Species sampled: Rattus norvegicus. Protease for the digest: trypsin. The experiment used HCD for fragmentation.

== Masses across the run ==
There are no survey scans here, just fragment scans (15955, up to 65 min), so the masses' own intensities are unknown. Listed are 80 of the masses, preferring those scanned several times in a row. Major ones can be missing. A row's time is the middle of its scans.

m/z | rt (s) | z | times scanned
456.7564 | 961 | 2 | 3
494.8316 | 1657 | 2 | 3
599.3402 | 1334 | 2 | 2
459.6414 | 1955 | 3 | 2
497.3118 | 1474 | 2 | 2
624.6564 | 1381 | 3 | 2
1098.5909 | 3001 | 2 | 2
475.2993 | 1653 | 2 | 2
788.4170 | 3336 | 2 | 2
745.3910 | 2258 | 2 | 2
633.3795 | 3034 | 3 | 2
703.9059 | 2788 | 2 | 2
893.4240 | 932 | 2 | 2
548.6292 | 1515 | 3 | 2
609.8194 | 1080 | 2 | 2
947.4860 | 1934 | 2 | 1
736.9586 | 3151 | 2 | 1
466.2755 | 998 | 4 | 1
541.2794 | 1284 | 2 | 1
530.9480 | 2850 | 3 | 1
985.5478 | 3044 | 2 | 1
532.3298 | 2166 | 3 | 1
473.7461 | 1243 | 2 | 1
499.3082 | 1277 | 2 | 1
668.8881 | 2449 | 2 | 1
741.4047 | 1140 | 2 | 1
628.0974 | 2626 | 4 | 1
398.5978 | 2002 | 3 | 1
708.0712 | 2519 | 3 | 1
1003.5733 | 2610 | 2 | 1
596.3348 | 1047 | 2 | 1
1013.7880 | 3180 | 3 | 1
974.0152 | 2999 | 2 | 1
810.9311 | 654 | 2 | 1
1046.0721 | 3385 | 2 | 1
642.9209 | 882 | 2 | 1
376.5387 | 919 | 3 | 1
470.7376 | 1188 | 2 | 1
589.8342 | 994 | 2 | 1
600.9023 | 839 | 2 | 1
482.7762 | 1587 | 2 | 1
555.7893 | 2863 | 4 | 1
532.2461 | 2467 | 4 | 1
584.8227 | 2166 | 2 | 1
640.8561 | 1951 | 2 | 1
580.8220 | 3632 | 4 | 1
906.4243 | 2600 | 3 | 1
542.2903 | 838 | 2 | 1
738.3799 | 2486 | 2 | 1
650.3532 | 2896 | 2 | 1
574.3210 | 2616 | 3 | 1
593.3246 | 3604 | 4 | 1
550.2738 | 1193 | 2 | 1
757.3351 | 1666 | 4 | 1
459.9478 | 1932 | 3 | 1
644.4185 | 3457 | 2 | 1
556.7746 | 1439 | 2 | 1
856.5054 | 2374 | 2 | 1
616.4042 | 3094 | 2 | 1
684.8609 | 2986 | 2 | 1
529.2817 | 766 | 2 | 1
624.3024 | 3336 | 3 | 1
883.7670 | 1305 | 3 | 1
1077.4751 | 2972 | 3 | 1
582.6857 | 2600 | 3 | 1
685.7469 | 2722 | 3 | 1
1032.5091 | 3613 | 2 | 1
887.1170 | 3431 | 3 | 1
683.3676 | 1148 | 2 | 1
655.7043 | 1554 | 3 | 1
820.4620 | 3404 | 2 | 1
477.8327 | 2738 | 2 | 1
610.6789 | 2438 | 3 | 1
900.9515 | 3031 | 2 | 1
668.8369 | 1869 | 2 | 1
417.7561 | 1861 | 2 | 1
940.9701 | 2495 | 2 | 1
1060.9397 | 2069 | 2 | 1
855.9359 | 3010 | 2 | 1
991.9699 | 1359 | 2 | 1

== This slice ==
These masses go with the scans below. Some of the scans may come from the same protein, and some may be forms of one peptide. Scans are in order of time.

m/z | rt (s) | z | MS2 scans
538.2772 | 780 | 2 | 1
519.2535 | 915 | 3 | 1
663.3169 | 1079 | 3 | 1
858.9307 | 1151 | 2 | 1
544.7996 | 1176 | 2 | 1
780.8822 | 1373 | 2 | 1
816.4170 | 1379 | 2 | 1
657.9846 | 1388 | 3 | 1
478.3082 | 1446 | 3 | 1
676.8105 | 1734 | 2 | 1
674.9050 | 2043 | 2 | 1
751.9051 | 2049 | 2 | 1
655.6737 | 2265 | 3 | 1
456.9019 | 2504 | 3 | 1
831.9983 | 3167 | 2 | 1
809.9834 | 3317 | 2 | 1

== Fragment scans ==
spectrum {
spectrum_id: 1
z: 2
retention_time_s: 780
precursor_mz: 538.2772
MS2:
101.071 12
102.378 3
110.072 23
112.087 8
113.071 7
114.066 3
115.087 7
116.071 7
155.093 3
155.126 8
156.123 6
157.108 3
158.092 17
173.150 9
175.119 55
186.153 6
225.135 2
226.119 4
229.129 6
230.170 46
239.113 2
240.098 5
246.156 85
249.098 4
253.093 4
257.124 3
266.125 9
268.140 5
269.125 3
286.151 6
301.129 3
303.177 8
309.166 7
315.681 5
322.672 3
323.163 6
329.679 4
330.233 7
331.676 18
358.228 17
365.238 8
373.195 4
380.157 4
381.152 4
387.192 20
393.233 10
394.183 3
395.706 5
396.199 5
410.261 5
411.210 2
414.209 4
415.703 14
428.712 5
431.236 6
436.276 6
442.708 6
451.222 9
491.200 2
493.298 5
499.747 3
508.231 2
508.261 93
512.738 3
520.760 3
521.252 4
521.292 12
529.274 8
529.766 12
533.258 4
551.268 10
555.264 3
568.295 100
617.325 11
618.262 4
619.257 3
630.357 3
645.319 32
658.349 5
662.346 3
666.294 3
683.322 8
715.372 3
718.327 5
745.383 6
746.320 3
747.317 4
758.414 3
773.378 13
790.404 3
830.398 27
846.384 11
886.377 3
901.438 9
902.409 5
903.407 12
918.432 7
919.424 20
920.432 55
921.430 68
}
Assigned peaks: y1 at 175.12, y2 at 246.16, y5 at 555.26, y6 at 718.33, b1 at 358.23, b2 at 521.29, b3 at 658.35, b4 at 715.37, b5 at 830.40, b5^2+ at 415.70, b6 at 901.44, b6^2+ at 451.22, y1-H2O at 157.11, y1-NH3 at 158.09, y2-NH3 at 229.13, b6-NH3^2+ at 442.71, a1 at 330.23, a2 at 493.30, a3 at 630.36, parent-H2O^2+ at 529.27, parent-NH3^2+ at 529.77, internal-HGDA at 381.15, imm(Q) at 101.07, imm(H) at 110.07, imm(R-NH3) at 112.09, tag ion at 230.17
Ranking:
- (+229.16)-QYHGDAR (confidence 0.98)

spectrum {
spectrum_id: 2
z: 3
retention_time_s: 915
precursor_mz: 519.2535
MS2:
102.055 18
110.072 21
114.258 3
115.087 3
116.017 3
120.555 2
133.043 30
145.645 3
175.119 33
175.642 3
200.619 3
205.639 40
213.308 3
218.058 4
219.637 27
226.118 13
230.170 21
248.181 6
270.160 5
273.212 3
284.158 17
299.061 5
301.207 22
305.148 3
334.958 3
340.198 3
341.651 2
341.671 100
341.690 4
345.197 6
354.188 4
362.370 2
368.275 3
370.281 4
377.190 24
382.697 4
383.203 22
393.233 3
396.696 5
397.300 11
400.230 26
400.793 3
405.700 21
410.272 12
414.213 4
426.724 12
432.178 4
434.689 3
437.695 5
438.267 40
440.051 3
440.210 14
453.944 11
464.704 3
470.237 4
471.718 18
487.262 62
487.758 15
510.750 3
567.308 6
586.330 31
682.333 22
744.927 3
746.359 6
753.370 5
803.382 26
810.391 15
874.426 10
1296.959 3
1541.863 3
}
Assigned peaks: y1 at 175.12, y3 at 400.23, y3^2+ at 200.62, y4 at 487.26, y5 at 586.33, y6 at 746.36, y7 at 803.38, y8 at 874.43, b1 at 301.21, b2 at 438.27, b2^2+ at 219.64, b3 at 567.31, b3^2+ at 284.16, b4 at 682.33, b4^2+ at 341.67, b5 at 753.37, b5^2+ at 377.19, b6 at 810.39, b6^2+ at 405.70, y3-NH3 at 383.20, y4-NH3 at 470.24, b6-H2O^2+ at 396.70, a1 at 273.21, a2 at 410.27, internal-GC(+57.02) at 218.06, internal-PQ at 226.12, imm(E) at 102.06, imm(H) at 110.07, imm(C(cam)) at 133.04, tag ion at 230.17
Ranking:
- (+229.16)-AHEDAGC(+57.02)VSPQR (confidence 0.99)

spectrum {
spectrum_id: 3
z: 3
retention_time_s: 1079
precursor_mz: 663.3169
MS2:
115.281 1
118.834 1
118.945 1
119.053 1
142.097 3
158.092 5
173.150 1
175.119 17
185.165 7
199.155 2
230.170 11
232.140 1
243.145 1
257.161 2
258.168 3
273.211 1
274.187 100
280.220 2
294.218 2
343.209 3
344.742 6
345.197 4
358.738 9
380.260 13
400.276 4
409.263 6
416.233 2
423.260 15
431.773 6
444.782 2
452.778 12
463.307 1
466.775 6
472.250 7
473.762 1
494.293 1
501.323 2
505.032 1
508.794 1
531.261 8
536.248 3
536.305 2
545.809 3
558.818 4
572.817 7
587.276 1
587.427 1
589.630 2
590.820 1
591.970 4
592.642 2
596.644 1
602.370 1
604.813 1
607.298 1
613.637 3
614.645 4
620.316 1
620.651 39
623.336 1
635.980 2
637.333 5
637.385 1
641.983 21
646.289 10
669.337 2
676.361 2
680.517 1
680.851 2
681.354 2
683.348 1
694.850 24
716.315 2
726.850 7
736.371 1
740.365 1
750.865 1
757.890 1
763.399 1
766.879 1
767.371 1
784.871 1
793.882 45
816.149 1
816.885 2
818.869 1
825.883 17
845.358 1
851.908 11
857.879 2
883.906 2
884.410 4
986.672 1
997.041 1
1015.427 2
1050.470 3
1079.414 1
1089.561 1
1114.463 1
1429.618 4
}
Assigned peaks: y1 at 175.12, y2 at 274.19, y4 at 536.25, b1 at 587.43, b1^2+ at 294.22, b2^2+ at 358.74, b3^2+ at 423.26, b4^2+ at 466.78, b6^2+ at 604.81, b7^2+ at 669.34, b8^2+ at 726.85, b10^2+ at 857.88, y1-NH3 at 158.09, y2-NH3 at 257.16, y4-CH4SO at 472.25, y5-CH4SO at 587.28, y7-CH4SO at 845.36, parent-CH4SO^3+ at 641.98, tag ion at 230.17
Ranking:
- (+229.16)-K(+229.16)EESM(+15.99)EEDM(+15.99)DVR (confidence 0.99)

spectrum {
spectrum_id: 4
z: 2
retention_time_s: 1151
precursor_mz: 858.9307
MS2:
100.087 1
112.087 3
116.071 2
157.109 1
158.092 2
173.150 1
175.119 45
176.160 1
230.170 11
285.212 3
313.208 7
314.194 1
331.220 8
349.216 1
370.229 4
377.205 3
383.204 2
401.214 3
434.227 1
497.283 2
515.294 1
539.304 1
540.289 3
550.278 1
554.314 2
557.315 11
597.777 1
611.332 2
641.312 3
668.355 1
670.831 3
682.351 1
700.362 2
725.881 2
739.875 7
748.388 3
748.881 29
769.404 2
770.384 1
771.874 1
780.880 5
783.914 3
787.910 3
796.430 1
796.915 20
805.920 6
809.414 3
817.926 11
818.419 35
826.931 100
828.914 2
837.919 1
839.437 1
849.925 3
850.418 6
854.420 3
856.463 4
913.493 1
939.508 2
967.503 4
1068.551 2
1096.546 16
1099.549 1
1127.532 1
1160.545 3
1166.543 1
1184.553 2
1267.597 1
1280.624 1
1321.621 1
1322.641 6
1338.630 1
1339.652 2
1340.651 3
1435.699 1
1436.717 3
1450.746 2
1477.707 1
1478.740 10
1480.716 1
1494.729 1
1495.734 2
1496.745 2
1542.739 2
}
Assigned peaks: y1 at 175.12, y2 at 331.22, y4 at 557.32, y7 at 856.46, y10 at 1099.55, y10^2+ at 550.28, y13 at 1340.65, y13^2+ at 670.83, b1 at 377.21, b2 at 434.23, b10 at 1160.55, b13 at 1542.74, b13^2+ at 771.87, y1-H2O at 157.11, y1-NH3 at 158.09, y2-H2O at 313.21, y2-NH3 at 314.19, y4-H2O at 539.30, y4-NH3 at 540.29, y7-NH3 at 839.44, y8-H2O at 967.50, y13-H2O at 1322.64, b2-CH4SO at 370.23, b4-CH4SO at 554.31, b5-CH4SO at 611.33, b6-CH4SO at 668.36, b8-CH4SO at 854.42, b10-CH4SO at 1096.55, b13-CH4SO at 1478.74, parent-CH4SO^2+ at 826.93, parent-H2O^2+ at 849.93, parent-NH3^2+ at 850.42, internal-PER at 383.20, imm(R-NH3) at 112.09, tag ion at 230.17
Ranking:
- (+229.16)-M(+15.99)GPSGGEGIEPERR (confidence 0.99)

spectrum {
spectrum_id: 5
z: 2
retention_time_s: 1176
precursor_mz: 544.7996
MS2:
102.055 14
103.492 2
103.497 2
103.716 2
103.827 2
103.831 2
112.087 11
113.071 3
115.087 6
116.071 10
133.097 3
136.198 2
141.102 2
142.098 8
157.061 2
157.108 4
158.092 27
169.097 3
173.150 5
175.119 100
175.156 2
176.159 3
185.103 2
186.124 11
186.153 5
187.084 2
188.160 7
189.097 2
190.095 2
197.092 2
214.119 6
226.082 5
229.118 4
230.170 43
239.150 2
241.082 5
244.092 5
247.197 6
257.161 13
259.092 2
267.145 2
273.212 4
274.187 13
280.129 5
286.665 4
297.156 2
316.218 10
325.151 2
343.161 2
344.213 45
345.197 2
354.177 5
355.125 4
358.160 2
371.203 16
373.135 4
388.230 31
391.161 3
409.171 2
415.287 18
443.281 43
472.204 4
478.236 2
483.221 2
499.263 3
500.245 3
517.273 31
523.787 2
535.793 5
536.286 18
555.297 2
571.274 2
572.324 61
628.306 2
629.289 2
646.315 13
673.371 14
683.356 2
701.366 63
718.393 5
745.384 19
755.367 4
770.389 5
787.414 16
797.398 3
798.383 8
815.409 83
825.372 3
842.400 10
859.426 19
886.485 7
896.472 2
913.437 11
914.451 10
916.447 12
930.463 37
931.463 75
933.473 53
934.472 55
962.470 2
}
Assigned peaks: y1 at 175.12, y2 at 274.19, y3 at 388.23, y4 at 517.27, y5 at 646.32, y6 at 745.38, b1 at 344.21, b2 at 443.28, b3 at 572.32, b4 at 701.37, b5 at 815.41, y1-H2O at 157.11, y1-NH3 at 158.09, y2-NH3 at 257.16, y3-NH3 at 371.20, y4-H2O at 499.26, y4-NH3 at 500.25, y5-H2O at 628.31, y5-NH3 at 629.29, b3-NH3 at 555.30, b4-H2O at 683.36, b5-H2O at 797.40, b5-NH3 at 798.38, b6-H2O at 896.47, a1 at 316.22, a2 at 415.29, a4 at 673.37, a5 at 787.41, parent-H2O^2+ at 535.79, parent-NH3^2+ at 536.29, internal-NV-CO at 186.12, internal-NV at 214.12, internal-EN-H2O at 226.08, internal-VE at 229.12, internal-EE-H2O at 241.08, internal-EN at 244.09, internal-EE at 259.09, internal-ENV-H2O at 325.15, internal-ENV at 343.16, internal-EEN-H2O at 355.13, internal-VEE at 358.16, internal-EEN at 373.14, internal-VEEN at 472.20, imm(E) at 102.06, imm(R-NH3) at 112.09, tag ion at 230.17
Ranking:
- (+229.16)-NVEENVR (confidence 0.99)

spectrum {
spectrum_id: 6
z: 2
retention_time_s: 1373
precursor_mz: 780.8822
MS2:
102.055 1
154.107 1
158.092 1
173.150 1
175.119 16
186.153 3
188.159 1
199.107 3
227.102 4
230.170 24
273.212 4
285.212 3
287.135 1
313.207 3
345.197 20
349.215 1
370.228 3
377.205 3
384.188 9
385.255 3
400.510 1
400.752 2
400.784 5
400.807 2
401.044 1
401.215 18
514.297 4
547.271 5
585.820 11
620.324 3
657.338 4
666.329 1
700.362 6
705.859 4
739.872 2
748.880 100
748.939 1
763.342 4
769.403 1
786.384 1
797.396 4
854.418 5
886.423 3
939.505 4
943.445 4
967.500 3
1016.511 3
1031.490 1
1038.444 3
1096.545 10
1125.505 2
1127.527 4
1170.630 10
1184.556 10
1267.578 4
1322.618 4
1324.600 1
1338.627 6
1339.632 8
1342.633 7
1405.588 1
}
Relative to scan 4, this peptide measures about 156.10 Da lighter. Shared peaks include that scan's b1 and y1. Moved by the same mass: scan 4's y4 to 401.22 (y3 here), y7 to 700.36 (y6 here), y10 to 943.45 (y9 here), y13 to 1184.56 (y12 here).
Assigned peaks: y1 at 175.12, y3 at 401.22, y6 at 700.36, y8 at 886.42, y9 at 943.45, y11 at 1127.53, y12 at 1184.56, b1 at 377.21, b9 at 1031.49, y1-NH3 at 158.09, y2-NH3 at 287.14, y3-NH3 at 384.19, b2-CH4SO at 370.23, b7-CH4SO at 797.40, b8-CH4SO at 854.42, b9-CH4SO at 967.50, b10-CH4SO at 1096.55, a1 at 349.22, parent-CH4SO^2+ at 748.88, imm(E) at 102.06, tag ion at 230.17
Ranking:
- (+229.16)-M(+15.99)GPSGGEGIEPER (confidence 0.99)

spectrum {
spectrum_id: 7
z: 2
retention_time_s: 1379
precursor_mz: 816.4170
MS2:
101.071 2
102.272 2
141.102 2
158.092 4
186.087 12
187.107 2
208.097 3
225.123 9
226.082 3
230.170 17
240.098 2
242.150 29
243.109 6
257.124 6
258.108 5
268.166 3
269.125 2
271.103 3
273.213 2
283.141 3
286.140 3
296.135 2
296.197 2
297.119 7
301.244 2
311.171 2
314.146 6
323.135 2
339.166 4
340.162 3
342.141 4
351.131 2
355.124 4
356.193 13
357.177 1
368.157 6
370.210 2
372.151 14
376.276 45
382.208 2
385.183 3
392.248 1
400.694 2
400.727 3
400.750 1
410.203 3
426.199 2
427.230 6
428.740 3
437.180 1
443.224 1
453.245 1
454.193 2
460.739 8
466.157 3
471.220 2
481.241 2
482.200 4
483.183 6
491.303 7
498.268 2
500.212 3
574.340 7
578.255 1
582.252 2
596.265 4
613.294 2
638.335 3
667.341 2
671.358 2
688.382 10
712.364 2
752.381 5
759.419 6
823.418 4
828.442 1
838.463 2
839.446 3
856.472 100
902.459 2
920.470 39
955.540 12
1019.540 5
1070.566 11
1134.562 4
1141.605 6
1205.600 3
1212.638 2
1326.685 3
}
Assigned peaks: y1 at 376.28, y2 at 491.30, y3 at 638.34, y4 at 752.38, y5 at 823.42, y6 at 920.47, y6^2+ at 460.74, y7 at 1019.54, y8 at 1134.56, y9 at 1205.60, b2 at 242.15, b3 at 356.19, b4 at 427.23, b5 at 498.27, b6 at 613.29, b7 at 712.36, y3-CH4SO at 574.34, y4-CH4SO at 688.38, y5-CH4SO at 759.42, y6-CH4SO at 856.47, y6-H2O at 902.46, y6-CH4SO^2+ at 428.74, y7-CH4SO at 955.54, y8-CH4SO at 1070.57, y9-CH4SO at 1141.61, y10-CH4SO at 1212.64, y11-CH4SO at 1326.69, b2-NH3 at 225.12, b3-NH3 at 339.17, b4-NH3 at 410.20, b5-NH3 at 481.24, b6-NH3 at 596.27, internal-NAA at 257.12, internal-AAD at 258.11, internal-VPA at 268.17, internal-PAN at 283.14, internal-ADV at 286.14, internal-QNA at 314.15, internal-AADV at 357.18, internal-NAAD at 372.15, internal-VPAN at 382.21, internal-QNAA at 385.18, imm(Q) at 101.07, tag ion at 230.17
Ranking:
- LQNAADVPANM(+15.99)DK(+229.16) (confidence 0.99)

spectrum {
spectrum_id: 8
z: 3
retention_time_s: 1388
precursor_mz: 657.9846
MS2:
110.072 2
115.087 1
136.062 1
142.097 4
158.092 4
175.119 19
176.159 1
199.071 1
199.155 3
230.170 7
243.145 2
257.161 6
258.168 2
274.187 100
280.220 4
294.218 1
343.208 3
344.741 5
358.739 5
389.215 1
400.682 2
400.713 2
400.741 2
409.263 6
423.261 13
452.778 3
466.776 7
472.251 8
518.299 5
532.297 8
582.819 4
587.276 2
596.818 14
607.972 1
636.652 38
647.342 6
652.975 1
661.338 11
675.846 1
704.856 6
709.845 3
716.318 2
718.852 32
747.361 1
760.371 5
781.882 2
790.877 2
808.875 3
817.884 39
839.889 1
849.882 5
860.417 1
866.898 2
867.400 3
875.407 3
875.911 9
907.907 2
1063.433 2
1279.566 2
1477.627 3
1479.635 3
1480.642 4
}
Compared with scan 3, the neutral mass is about 16.00 Da lighter. Recurring here: that scan's b1^2+, b2^2+, b3^2+, b4^2+, y1 and y2. Shifted by that mass, divided by the ion's charge: scan 3's b6^2+ to 596.82, b7^2+ to 661.34, b8^2+ to 718.85, b10^2+ to 849.88.
Assigned peaks: y1 at 175.12, y2 at 274.19, y3 at 389.22, b1^2+ at 294.22, b2^2+ at 358.74, b3^2+ at 423.26, b4^2+ at 466.78, b5^2+ at 532.30, b6^2+ at 596.82, b7^2+ at 661.34, b8^2+ at 718.85, b10^2+ at 849.88, y1-NH3 at 158.09, y2-NH3 at 257.16, y4-CH4SO at 472.25, y5-CH4SO at 587.28, y6-CH4SO at 716.32, y9-CH4SO at 1063.43, b8-H2O^2+ at 709.85, parent-CH4SO^3+ at 636.65, tag ion at 230.17
Ranking:
- (+229.16)-K(+229.16)EESMEEDM(+15.99)DVR (confidence 0.99)

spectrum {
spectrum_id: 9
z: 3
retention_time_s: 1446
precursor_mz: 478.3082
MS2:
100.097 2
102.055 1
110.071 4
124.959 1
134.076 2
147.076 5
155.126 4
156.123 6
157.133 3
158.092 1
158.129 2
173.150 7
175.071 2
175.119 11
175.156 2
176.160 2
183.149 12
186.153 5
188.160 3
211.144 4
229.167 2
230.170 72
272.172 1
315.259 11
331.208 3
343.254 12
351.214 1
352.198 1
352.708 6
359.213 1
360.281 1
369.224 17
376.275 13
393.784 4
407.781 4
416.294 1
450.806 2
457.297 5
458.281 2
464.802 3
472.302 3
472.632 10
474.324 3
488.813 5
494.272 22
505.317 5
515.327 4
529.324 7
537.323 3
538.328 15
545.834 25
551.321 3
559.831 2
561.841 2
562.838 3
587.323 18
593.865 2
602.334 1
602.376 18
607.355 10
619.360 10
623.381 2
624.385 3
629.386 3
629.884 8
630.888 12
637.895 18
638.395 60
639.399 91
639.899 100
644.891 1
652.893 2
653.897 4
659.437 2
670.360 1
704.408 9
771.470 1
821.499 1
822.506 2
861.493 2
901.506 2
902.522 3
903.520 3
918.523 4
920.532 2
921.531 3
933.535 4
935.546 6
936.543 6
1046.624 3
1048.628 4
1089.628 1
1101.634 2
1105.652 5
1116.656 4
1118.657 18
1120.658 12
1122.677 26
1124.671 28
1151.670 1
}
Assigned peaks: y1 at 376.28, y2 at 505.32, y4 at 619.36, y5^2+ at 488.81, y6^2+ at 545.83, b1 at 343.25, b2 at 457.30, b3^2+ at 407.78, b5^2+ at 464.80, b6^2+ at 529.32, y4-NH3 at 602.33, y6-NH3^2+ at 537.32, a1 at 315.26, parent-H2O^3+ at 472.30, parent-NH3^3+ at 472.63, imm(E) at 102.06, tag ion at 230.17
Ranking:
- (+229.16)-LNK(+229.16)GGEK(+229.16) (confidence 0.90)

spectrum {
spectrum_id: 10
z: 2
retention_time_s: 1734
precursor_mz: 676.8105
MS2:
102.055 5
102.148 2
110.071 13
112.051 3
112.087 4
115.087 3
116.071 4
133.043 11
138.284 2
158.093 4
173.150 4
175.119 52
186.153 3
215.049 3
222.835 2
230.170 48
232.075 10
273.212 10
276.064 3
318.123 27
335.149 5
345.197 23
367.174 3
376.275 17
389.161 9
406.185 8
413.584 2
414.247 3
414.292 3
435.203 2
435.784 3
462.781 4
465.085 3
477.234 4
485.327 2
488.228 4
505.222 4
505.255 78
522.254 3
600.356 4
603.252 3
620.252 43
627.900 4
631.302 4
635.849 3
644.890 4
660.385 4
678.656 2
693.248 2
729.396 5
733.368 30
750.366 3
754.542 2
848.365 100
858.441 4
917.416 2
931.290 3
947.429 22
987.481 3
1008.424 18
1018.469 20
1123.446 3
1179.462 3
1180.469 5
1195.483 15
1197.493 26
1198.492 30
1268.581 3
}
Assigned peaks: y1 at 175.12, y2 at 335.15, y3 at 406.19, y4 at 505.26, y6 at 733.37, y8 at 1008.42, b1 at 345.20, b2 at 505.22, b3 at 620.25, b5 at 848.37, b6 at 947.43, b7 at 1018.47, y1-NH3 at 158.09, y2-NH3 at 318.12, y3-NH3 at 389.16, y4-NH3 at 488.23, y5-NH3 at 603.25, a2 at 477.23, internal-AC(+57.02) at 232.08, internal-C(+57.02)D at 276.06, imm(R-NH3) at 112.09, imm(C(cam)) at 133.04, tag ion at 230.17
Ranking:
- (+229.16)-DC(+57.02)DLDVAC(+57.02)R (confidence 0.99)

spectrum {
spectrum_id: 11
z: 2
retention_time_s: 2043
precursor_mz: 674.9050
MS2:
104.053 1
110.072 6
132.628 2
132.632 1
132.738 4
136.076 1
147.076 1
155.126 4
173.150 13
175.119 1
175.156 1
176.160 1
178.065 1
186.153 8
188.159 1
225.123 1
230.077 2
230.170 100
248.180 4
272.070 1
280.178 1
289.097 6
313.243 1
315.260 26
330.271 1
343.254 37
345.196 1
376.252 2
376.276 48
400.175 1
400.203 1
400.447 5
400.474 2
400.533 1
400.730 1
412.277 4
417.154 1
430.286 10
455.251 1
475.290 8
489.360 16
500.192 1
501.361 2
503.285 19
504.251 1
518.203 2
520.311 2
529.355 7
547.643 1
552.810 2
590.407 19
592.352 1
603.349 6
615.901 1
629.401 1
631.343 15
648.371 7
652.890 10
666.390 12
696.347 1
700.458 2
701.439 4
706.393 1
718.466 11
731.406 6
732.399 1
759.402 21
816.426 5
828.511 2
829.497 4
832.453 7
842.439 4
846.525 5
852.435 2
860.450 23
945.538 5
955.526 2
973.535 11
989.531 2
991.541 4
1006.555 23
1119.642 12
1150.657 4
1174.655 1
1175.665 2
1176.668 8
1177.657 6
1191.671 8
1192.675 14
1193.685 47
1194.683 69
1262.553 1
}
Assigned peaks: y1 at 376.28, y2 at 489.36, y3 at 590.41, y4 at 718.47, y5 at 846.53, y6 at 1006.56, b1 at 343.25, b2 at 503.29, b3 at 631.34, b4 at 759.40, b5 at 860.45, b6 at 973.54, y4-H2O at 700.46, y4-NH3 at 701.44, y5-H2O at 828.51, y5-NH3 at 829.50, y6-NH3 at 989.53, b5-H2O at 842.44, b6-H2O at 955.53, a1 at 315.26, a2 at 475.29, a3 at 603.35, a4 at 731.41, a5 at 832.45, a6 at 945.54, parent-NH3^2+ at 666.39, internal-C(+57.02)Q at 289.10, internal-C(+57.02)QQ at 417.15, internal-C(+57.02)QQT at 518.20, tag ion at 230.17
Ranking:
- (+229.16)-LC(+57.02)QQTIK(+229.16) (confidence 0.99)

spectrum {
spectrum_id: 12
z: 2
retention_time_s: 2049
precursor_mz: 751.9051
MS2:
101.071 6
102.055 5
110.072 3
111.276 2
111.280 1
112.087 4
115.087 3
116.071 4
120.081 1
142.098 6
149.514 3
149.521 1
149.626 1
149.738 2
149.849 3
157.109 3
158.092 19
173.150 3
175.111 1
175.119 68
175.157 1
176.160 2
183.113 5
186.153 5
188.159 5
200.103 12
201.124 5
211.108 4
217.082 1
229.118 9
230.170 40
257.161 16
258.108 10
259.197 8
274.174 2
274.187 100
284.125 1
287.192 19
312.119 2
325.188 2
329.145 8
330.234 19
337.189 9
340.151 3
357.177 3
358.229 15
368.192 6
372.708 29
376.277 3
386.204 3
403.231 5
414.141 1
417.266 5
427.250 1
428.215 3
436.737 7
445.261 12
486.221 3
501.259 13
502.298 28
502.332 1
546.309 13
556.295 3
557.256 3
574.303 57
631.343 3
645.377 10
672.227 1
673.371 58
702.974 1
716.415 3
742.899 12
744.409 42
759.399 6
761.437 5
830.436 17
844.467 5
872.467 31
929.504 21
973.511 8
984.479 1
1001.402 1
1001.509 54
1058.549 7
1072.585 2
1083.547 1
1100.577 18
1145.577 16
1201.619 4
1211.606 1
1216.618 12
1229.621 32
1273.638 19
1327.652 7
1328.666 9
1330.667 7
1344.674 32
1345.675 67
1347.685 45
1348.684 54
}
Assigned peaks: y1 at 175.12, y2 at 274.19, y3 at 403.23, y4 at 502.30, y5 at 631.34, y6 at 759.40, y7 at 830.44, y8 at 929.50, y9 at 1058.55, y10 at 1145.58, y11 at 1216.62, b1 at 287.19, b2 at 358.23, b3 at 445.26, b4 at 574.30, b5 at 673.37, b6 at 744.41, b7 at 872.47, b8 at 1001.51, b9 at 1100.58, b10 at 1229.62, y1-H2O at 157.11, y1-NH3 at 158.09, y2-NH3 at 257.16, y3-NH3 at 386.20, b3-H2O at 427.25, b4-H2O at 556.30, b8-NH3 at 984.48, b9-NH3 at 1083.55, b10-H2O at 1211.61, a1 at 259.20, a2 at 330.23, a3 at 417.27, a4 at 546.31, a5 at 645.38, a6 at 716.42, a7 at 844.47, a8 at 973.51, a9 at 1072.59, a10 at 1201.62, parent-H2O^2+ at 742.90, internal-AQ at 200.10, internal-EV-CO at 201.12, internal-EV-H2O at 211.11, internal-SE at 217.08, internal-EV at 229.12, internal-QE at 258.11, internal-AQE at 329.15, internal-QEV at 357.18, internal-EVAQ at 428.22, internal-QEVE at 486.22, imm(Q) at 101.07, imm(E) at 102.06, imm(R-NH3) at 112.09, tag ion at 230.17
Ranking:
- (+229.16)-GASEVAQEVEVR (confidence 0.99)

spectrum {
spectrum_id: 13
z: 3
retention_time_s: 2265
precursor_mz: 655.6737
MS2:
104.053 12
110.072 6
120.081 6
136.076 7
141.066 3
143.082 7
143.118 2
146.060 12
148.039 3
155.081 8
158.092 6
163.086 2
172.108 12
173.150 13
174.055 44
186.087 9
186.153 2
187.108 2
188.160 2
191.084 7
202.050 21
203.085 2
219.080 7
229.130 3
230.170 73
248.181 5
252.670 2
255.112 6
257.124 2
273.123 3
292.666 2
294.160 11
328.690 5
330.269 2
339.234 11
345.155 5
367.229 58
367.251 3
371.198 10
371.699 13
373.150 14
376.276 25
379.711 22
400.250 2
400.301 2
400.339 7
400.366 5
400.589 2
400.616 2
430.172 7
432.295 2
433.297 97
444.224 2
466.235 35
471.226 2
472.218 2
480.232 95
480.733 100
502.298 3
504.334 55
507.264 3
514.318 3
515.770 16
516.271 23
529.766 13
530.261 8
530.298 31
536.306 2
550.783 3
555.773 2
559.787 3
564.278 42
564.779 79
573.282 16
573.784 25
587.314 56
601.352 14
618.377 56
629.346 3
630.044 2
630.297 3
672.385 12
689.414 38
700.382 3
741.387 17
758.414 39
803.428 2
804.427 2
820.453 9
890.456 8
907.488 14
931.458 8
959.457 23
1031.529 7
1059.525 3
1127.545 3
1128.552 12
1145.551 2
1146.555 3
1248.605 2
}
Assigned peaks: y1 at 376.28, y2 at 433.30, y3 at 504.33, y3^2+ at 252.67, y4 at 618.38, y5 at 689.41, y6 at 820.45, y7 at 907.49, b1 at 367.23, b2 at 530.30, b3 at 587.31, b3^2+ at 294.16, b5 at 741.39, b5^2+ at 371.20, b6 at 959.46, b6^2+ at 480.23, b7^2+ at 529.77, b8 at 1145.55, b8^2+ at 573.28, y4-NH3 at 601.35, y5-NH3 at 672.39, y6-NH3 at 803.43, y7-NH3 at 890.46, b6-H2O^2+ at 471.23, b8-H2O at 1127.55, b8-H2O^2+ at 564.28, a1 at 339.23, a2 at 502.30, a6 at 931.46, internal-GP at 155.08, internal-AN-CO at 158.09, internal-AN at 186.09, internal-VS at 187.11, internal-SM-CO at 191.08, internal-MA at 203.09, internal-SM at 219.08, internal-ANA at 257.12, internal-PGW(+31.99) at 373.15, internal-GPGW(+31.99) at 430.17, internal-PGW(+31.99)V at 472.22, imm(M) at 104.05, imm(H) at 110.07, imm(Y) at 136.08, tag ion at 230.17, b6^2+ isotope at 480.73
Ranking:
- (+229.16)-HYGPGW(+31.99)VSMANAGK(+229.16) (confidence 0.90)

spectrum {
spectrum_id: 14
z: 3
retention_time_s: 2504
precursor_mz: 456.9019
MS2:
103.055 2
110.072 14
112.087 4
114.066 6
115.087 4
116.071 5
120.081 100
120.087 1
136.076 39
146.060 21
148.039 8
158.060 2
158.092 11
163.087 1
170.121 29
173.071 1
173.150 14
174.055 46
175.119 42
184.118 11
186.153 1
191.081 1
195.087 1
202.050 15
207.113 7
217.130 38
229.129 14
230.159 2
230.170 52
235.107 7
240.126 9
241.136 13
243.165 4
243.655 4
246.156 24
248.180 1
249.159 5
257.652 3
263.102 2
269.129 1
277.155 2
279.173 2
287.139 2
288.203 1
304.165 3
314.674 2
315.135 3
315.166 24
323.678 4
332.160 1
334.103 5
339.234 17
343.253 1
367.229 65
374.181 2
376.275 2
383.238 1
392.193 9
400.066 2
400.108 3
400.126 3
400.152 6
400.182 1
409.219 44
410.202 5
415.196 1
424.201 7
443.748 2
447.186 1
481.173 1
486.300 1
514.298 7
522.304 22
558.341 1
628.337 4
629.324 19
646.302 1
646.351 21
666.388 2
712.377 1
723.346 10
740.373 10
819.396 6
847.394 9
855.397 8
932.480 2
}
Assigned peaks: y1 at 175.12, y2 at 246.16, y3 at 409.22, y4 at 522.30, y5 at 740.37, y6 at 855.40, b1 at 367.23, b1^2+ at 184.12, b2 at 514.30, b2^2+ at 257.65, b3 at 629.32, b3^2+ at 315.17, b4 at 847.39, b4^2+ at 424.20, y1-NH3 at 158.09, y2-NH3 at 229.13, y3-NH3 at 392.19, y5-NH3 at 723.35, b4-H2O^2+ at 415.20, a1 at 339.23, a2 at 486.30, a4 at 819.40, internal-YA-CO at 207.11, internal-YA at 235.11, internal-LY-CO at 249.16, internal-FD at 263.10, internal-LY at 277.16, internal-W(+31.99)L-CO at 304.17, internal-W(+31.99)L at 332.16, internal-DW(+31.99) at 334.10, internal-DW(+31.99)L at 447.19, internal-FDW(+31.99) at 481.17, imm(H) at 110.07, imm(R-NH3) at 112.09, imm(F) at 120.08, imm(Y) at 136.08, tag ion at 230.17
Ranking:
- (+229.16)-HFDW(+31.99)LYAR (confidence 0.90)

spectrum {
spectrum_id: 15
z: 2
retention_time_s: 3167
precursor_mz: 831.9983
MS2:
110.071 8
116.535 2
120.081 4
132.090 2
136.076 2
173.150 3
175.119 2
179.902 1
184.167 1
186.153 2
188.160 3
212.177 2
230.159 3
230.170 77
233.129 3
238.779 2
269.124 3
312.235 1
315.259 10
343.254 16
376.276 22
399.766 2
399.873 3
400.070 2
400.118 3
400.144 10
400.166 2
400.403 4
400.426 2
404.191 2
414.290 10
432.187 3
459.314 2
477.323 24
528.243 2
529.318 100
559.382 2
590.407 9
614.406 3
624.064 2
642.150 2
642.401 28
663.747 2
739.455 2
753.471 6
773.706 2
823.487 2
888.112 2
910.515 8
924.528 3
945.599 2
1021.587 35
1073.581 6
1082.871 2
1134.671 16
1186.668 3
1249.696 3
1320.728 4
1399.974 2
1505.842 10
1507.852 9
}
Assigned peaks: y1 at 376.28, y2 at 477.32, y3 at 590.41, y4 at 753.47, y6 at 924.53, y7 at 1021.59, y8 at 1134.67, y9 at 1249.70, y10 at 1320.73, b1 at 343.25, b2 at 414.29, b3 at 529.32, b4 at 642.40, b5 at 739.46, b7 at 910.52, b8 at 1073.58, b9 at 1186.67, y2-H2O at 459.31, a1 at 315.26, a4 at 614.41, parent-NH3^2+ at 823.49, internal-PGN at 269.12, internal-PGNY at 432.19, imm(Y) at 136.08, tag ion at 230.17
Ranking:
- (+229.16)-LADLPGNYITK(+229.16) (confidence 0.99)

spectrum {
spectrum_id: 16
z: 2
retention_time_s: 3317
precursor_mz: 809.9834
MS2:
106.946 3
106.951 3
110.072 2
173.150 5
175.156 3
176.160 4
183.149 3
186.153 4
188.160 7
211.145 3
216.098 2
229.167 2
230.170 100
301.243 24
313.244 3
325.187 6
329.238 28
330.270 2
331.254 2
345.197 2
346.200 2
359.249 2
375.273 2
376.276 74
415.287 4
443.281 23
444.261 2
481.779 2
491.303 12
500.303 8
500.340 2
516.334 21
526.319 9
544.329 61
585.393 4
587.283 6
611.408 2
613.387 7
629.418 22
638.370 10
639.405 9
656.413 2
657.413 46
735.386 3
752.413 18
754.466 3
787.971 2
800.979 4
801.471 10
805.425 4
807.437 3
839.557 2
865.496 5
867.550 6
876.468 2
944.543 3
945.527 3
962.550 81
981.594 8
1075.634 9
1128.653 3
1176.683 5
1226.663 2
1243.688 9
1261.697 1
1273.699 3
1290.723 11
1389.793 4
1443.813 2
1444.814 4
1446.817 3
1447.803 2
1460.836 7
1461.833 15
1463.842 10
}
Assigned peaks: y1 at 376.28, y2 at 491.30, y3 at 638.37, y4 at 752.41, y5 at 865.50, y6 at 962.55, y6^2+ at 481.78, y7 at 1075.63, y8 at 1176.68, y9 at 1290.72, b1 at 329.24, b2 at 443.28, b3 at 544.33, b4 at 657.41, b5 at 754.47, b6 at 867.55, b7 at 981.59, b8 at 1128.65, b9 at 1243.69, y1-NH3 at 359.25, y4-NH3 at 735.39, y6-H2O at 944.54, y6-NH3 at 945.53, y9-NH3 at 1273.70, b3-H2O at 526.32, b4-H2O at 639.41, b9-NH3 at 1226.66, a1 at 301.24, a2 at 415.29, a3 at 516.33, a4 at 629.42, a6 at 839.56, parent-H2O^2+ at 800.98, parent-NH3^2+ at 801.47, internal-LP-CO at 183.15, internal-LP at 211.15, internal-NT at 216.10, internal-PLN at 325.19, internal-PLNFD at 587.28, tag ion at 230.17
Ranking:
- (+229.16)-VNTLPLNFDK(+229.16) (confidence 0.99)

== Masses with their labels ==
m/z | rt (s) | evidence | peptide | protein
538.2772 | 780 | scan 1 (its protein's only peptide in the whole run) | (+229.16)-QYHGDAR | Dxo (rests on one peptide)
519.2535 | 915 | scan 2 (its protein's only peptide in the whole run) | (+229.16)-AHEDAGC(+57.02)VSPQR | Mto1 (rests on one peptide)
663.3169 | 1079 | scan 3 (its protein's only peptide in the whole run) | (+229.16)-K(+229.16)EESM(+15.99)EEDM(+15.99)DVR | Morc3 (rests on one peptide)
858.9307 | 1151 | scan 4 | (+229.16)-M(+15.99)GPSGGEGIEPERR | Lasp1
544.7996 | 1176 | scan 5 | (+229.16)-NVEENVR | A1m
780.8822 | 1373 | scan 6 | (+229.16)-M(+15.99)GPSGGEGIEPER | Lasp1
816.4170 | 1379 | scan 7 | LQNAADVPANM(+15.99)DK(+229.16) | Nt5c2
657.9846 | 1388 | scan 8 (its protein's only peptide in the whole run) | (+229.16)-K(+229.16)EESMEEDM(+15.99)DVR | Morc3 (rests on one peptide)
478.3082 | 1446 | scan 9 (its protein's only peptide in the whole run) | (+229.16)-LNK(+229.16)GGEK(+229.16) | Pbdc1 (rests on one peptide)
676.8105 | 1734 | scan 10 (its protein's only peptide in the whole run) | (+229.16)-DC(+57.02)DLDVAC(+57.02)R | Aldh3a1 (or a close relative) (rests on one peptide)
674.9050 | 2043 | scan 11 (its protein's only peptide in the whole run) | (+229.16)-LC(+57.02)QQTIK(+229.16) | Rcbtb2 (rests on one peptide)
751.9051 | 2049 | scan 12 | (+229.16)-GASEVAQEVEVR | A1m
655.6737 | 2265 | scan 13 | (+229.16)-HYGPGW(+31.99)VSMANAGK(+229.16) | Ppib
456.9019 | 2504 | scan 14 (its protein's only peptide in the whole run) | (+229.16)-HFDW(+31.99)LYAR | Snx18 (rests on one peptide)
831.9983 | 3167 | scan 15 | (+229.16)-LADLPGNYITK(+229.16) | A1m
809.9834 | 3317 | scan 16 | (+229.16)-VNTLPLNFDK(+229.16) | A1m

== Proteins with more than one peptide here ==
- Scans 4 and 6: 2 peptides of LIM and SH3 domain protein 1 (Lasp1, Q99MZ8). These scans cover residues 131-144 of its 263 residues.
- Scans 5, 12, 15 and 16: 4 peptides of Alpha-1-macroglobulin (A1m, Q63041). These scans cover residues 731-742, 1202-1208, 1328-1338 and 1369-1378 of its 1500 residues.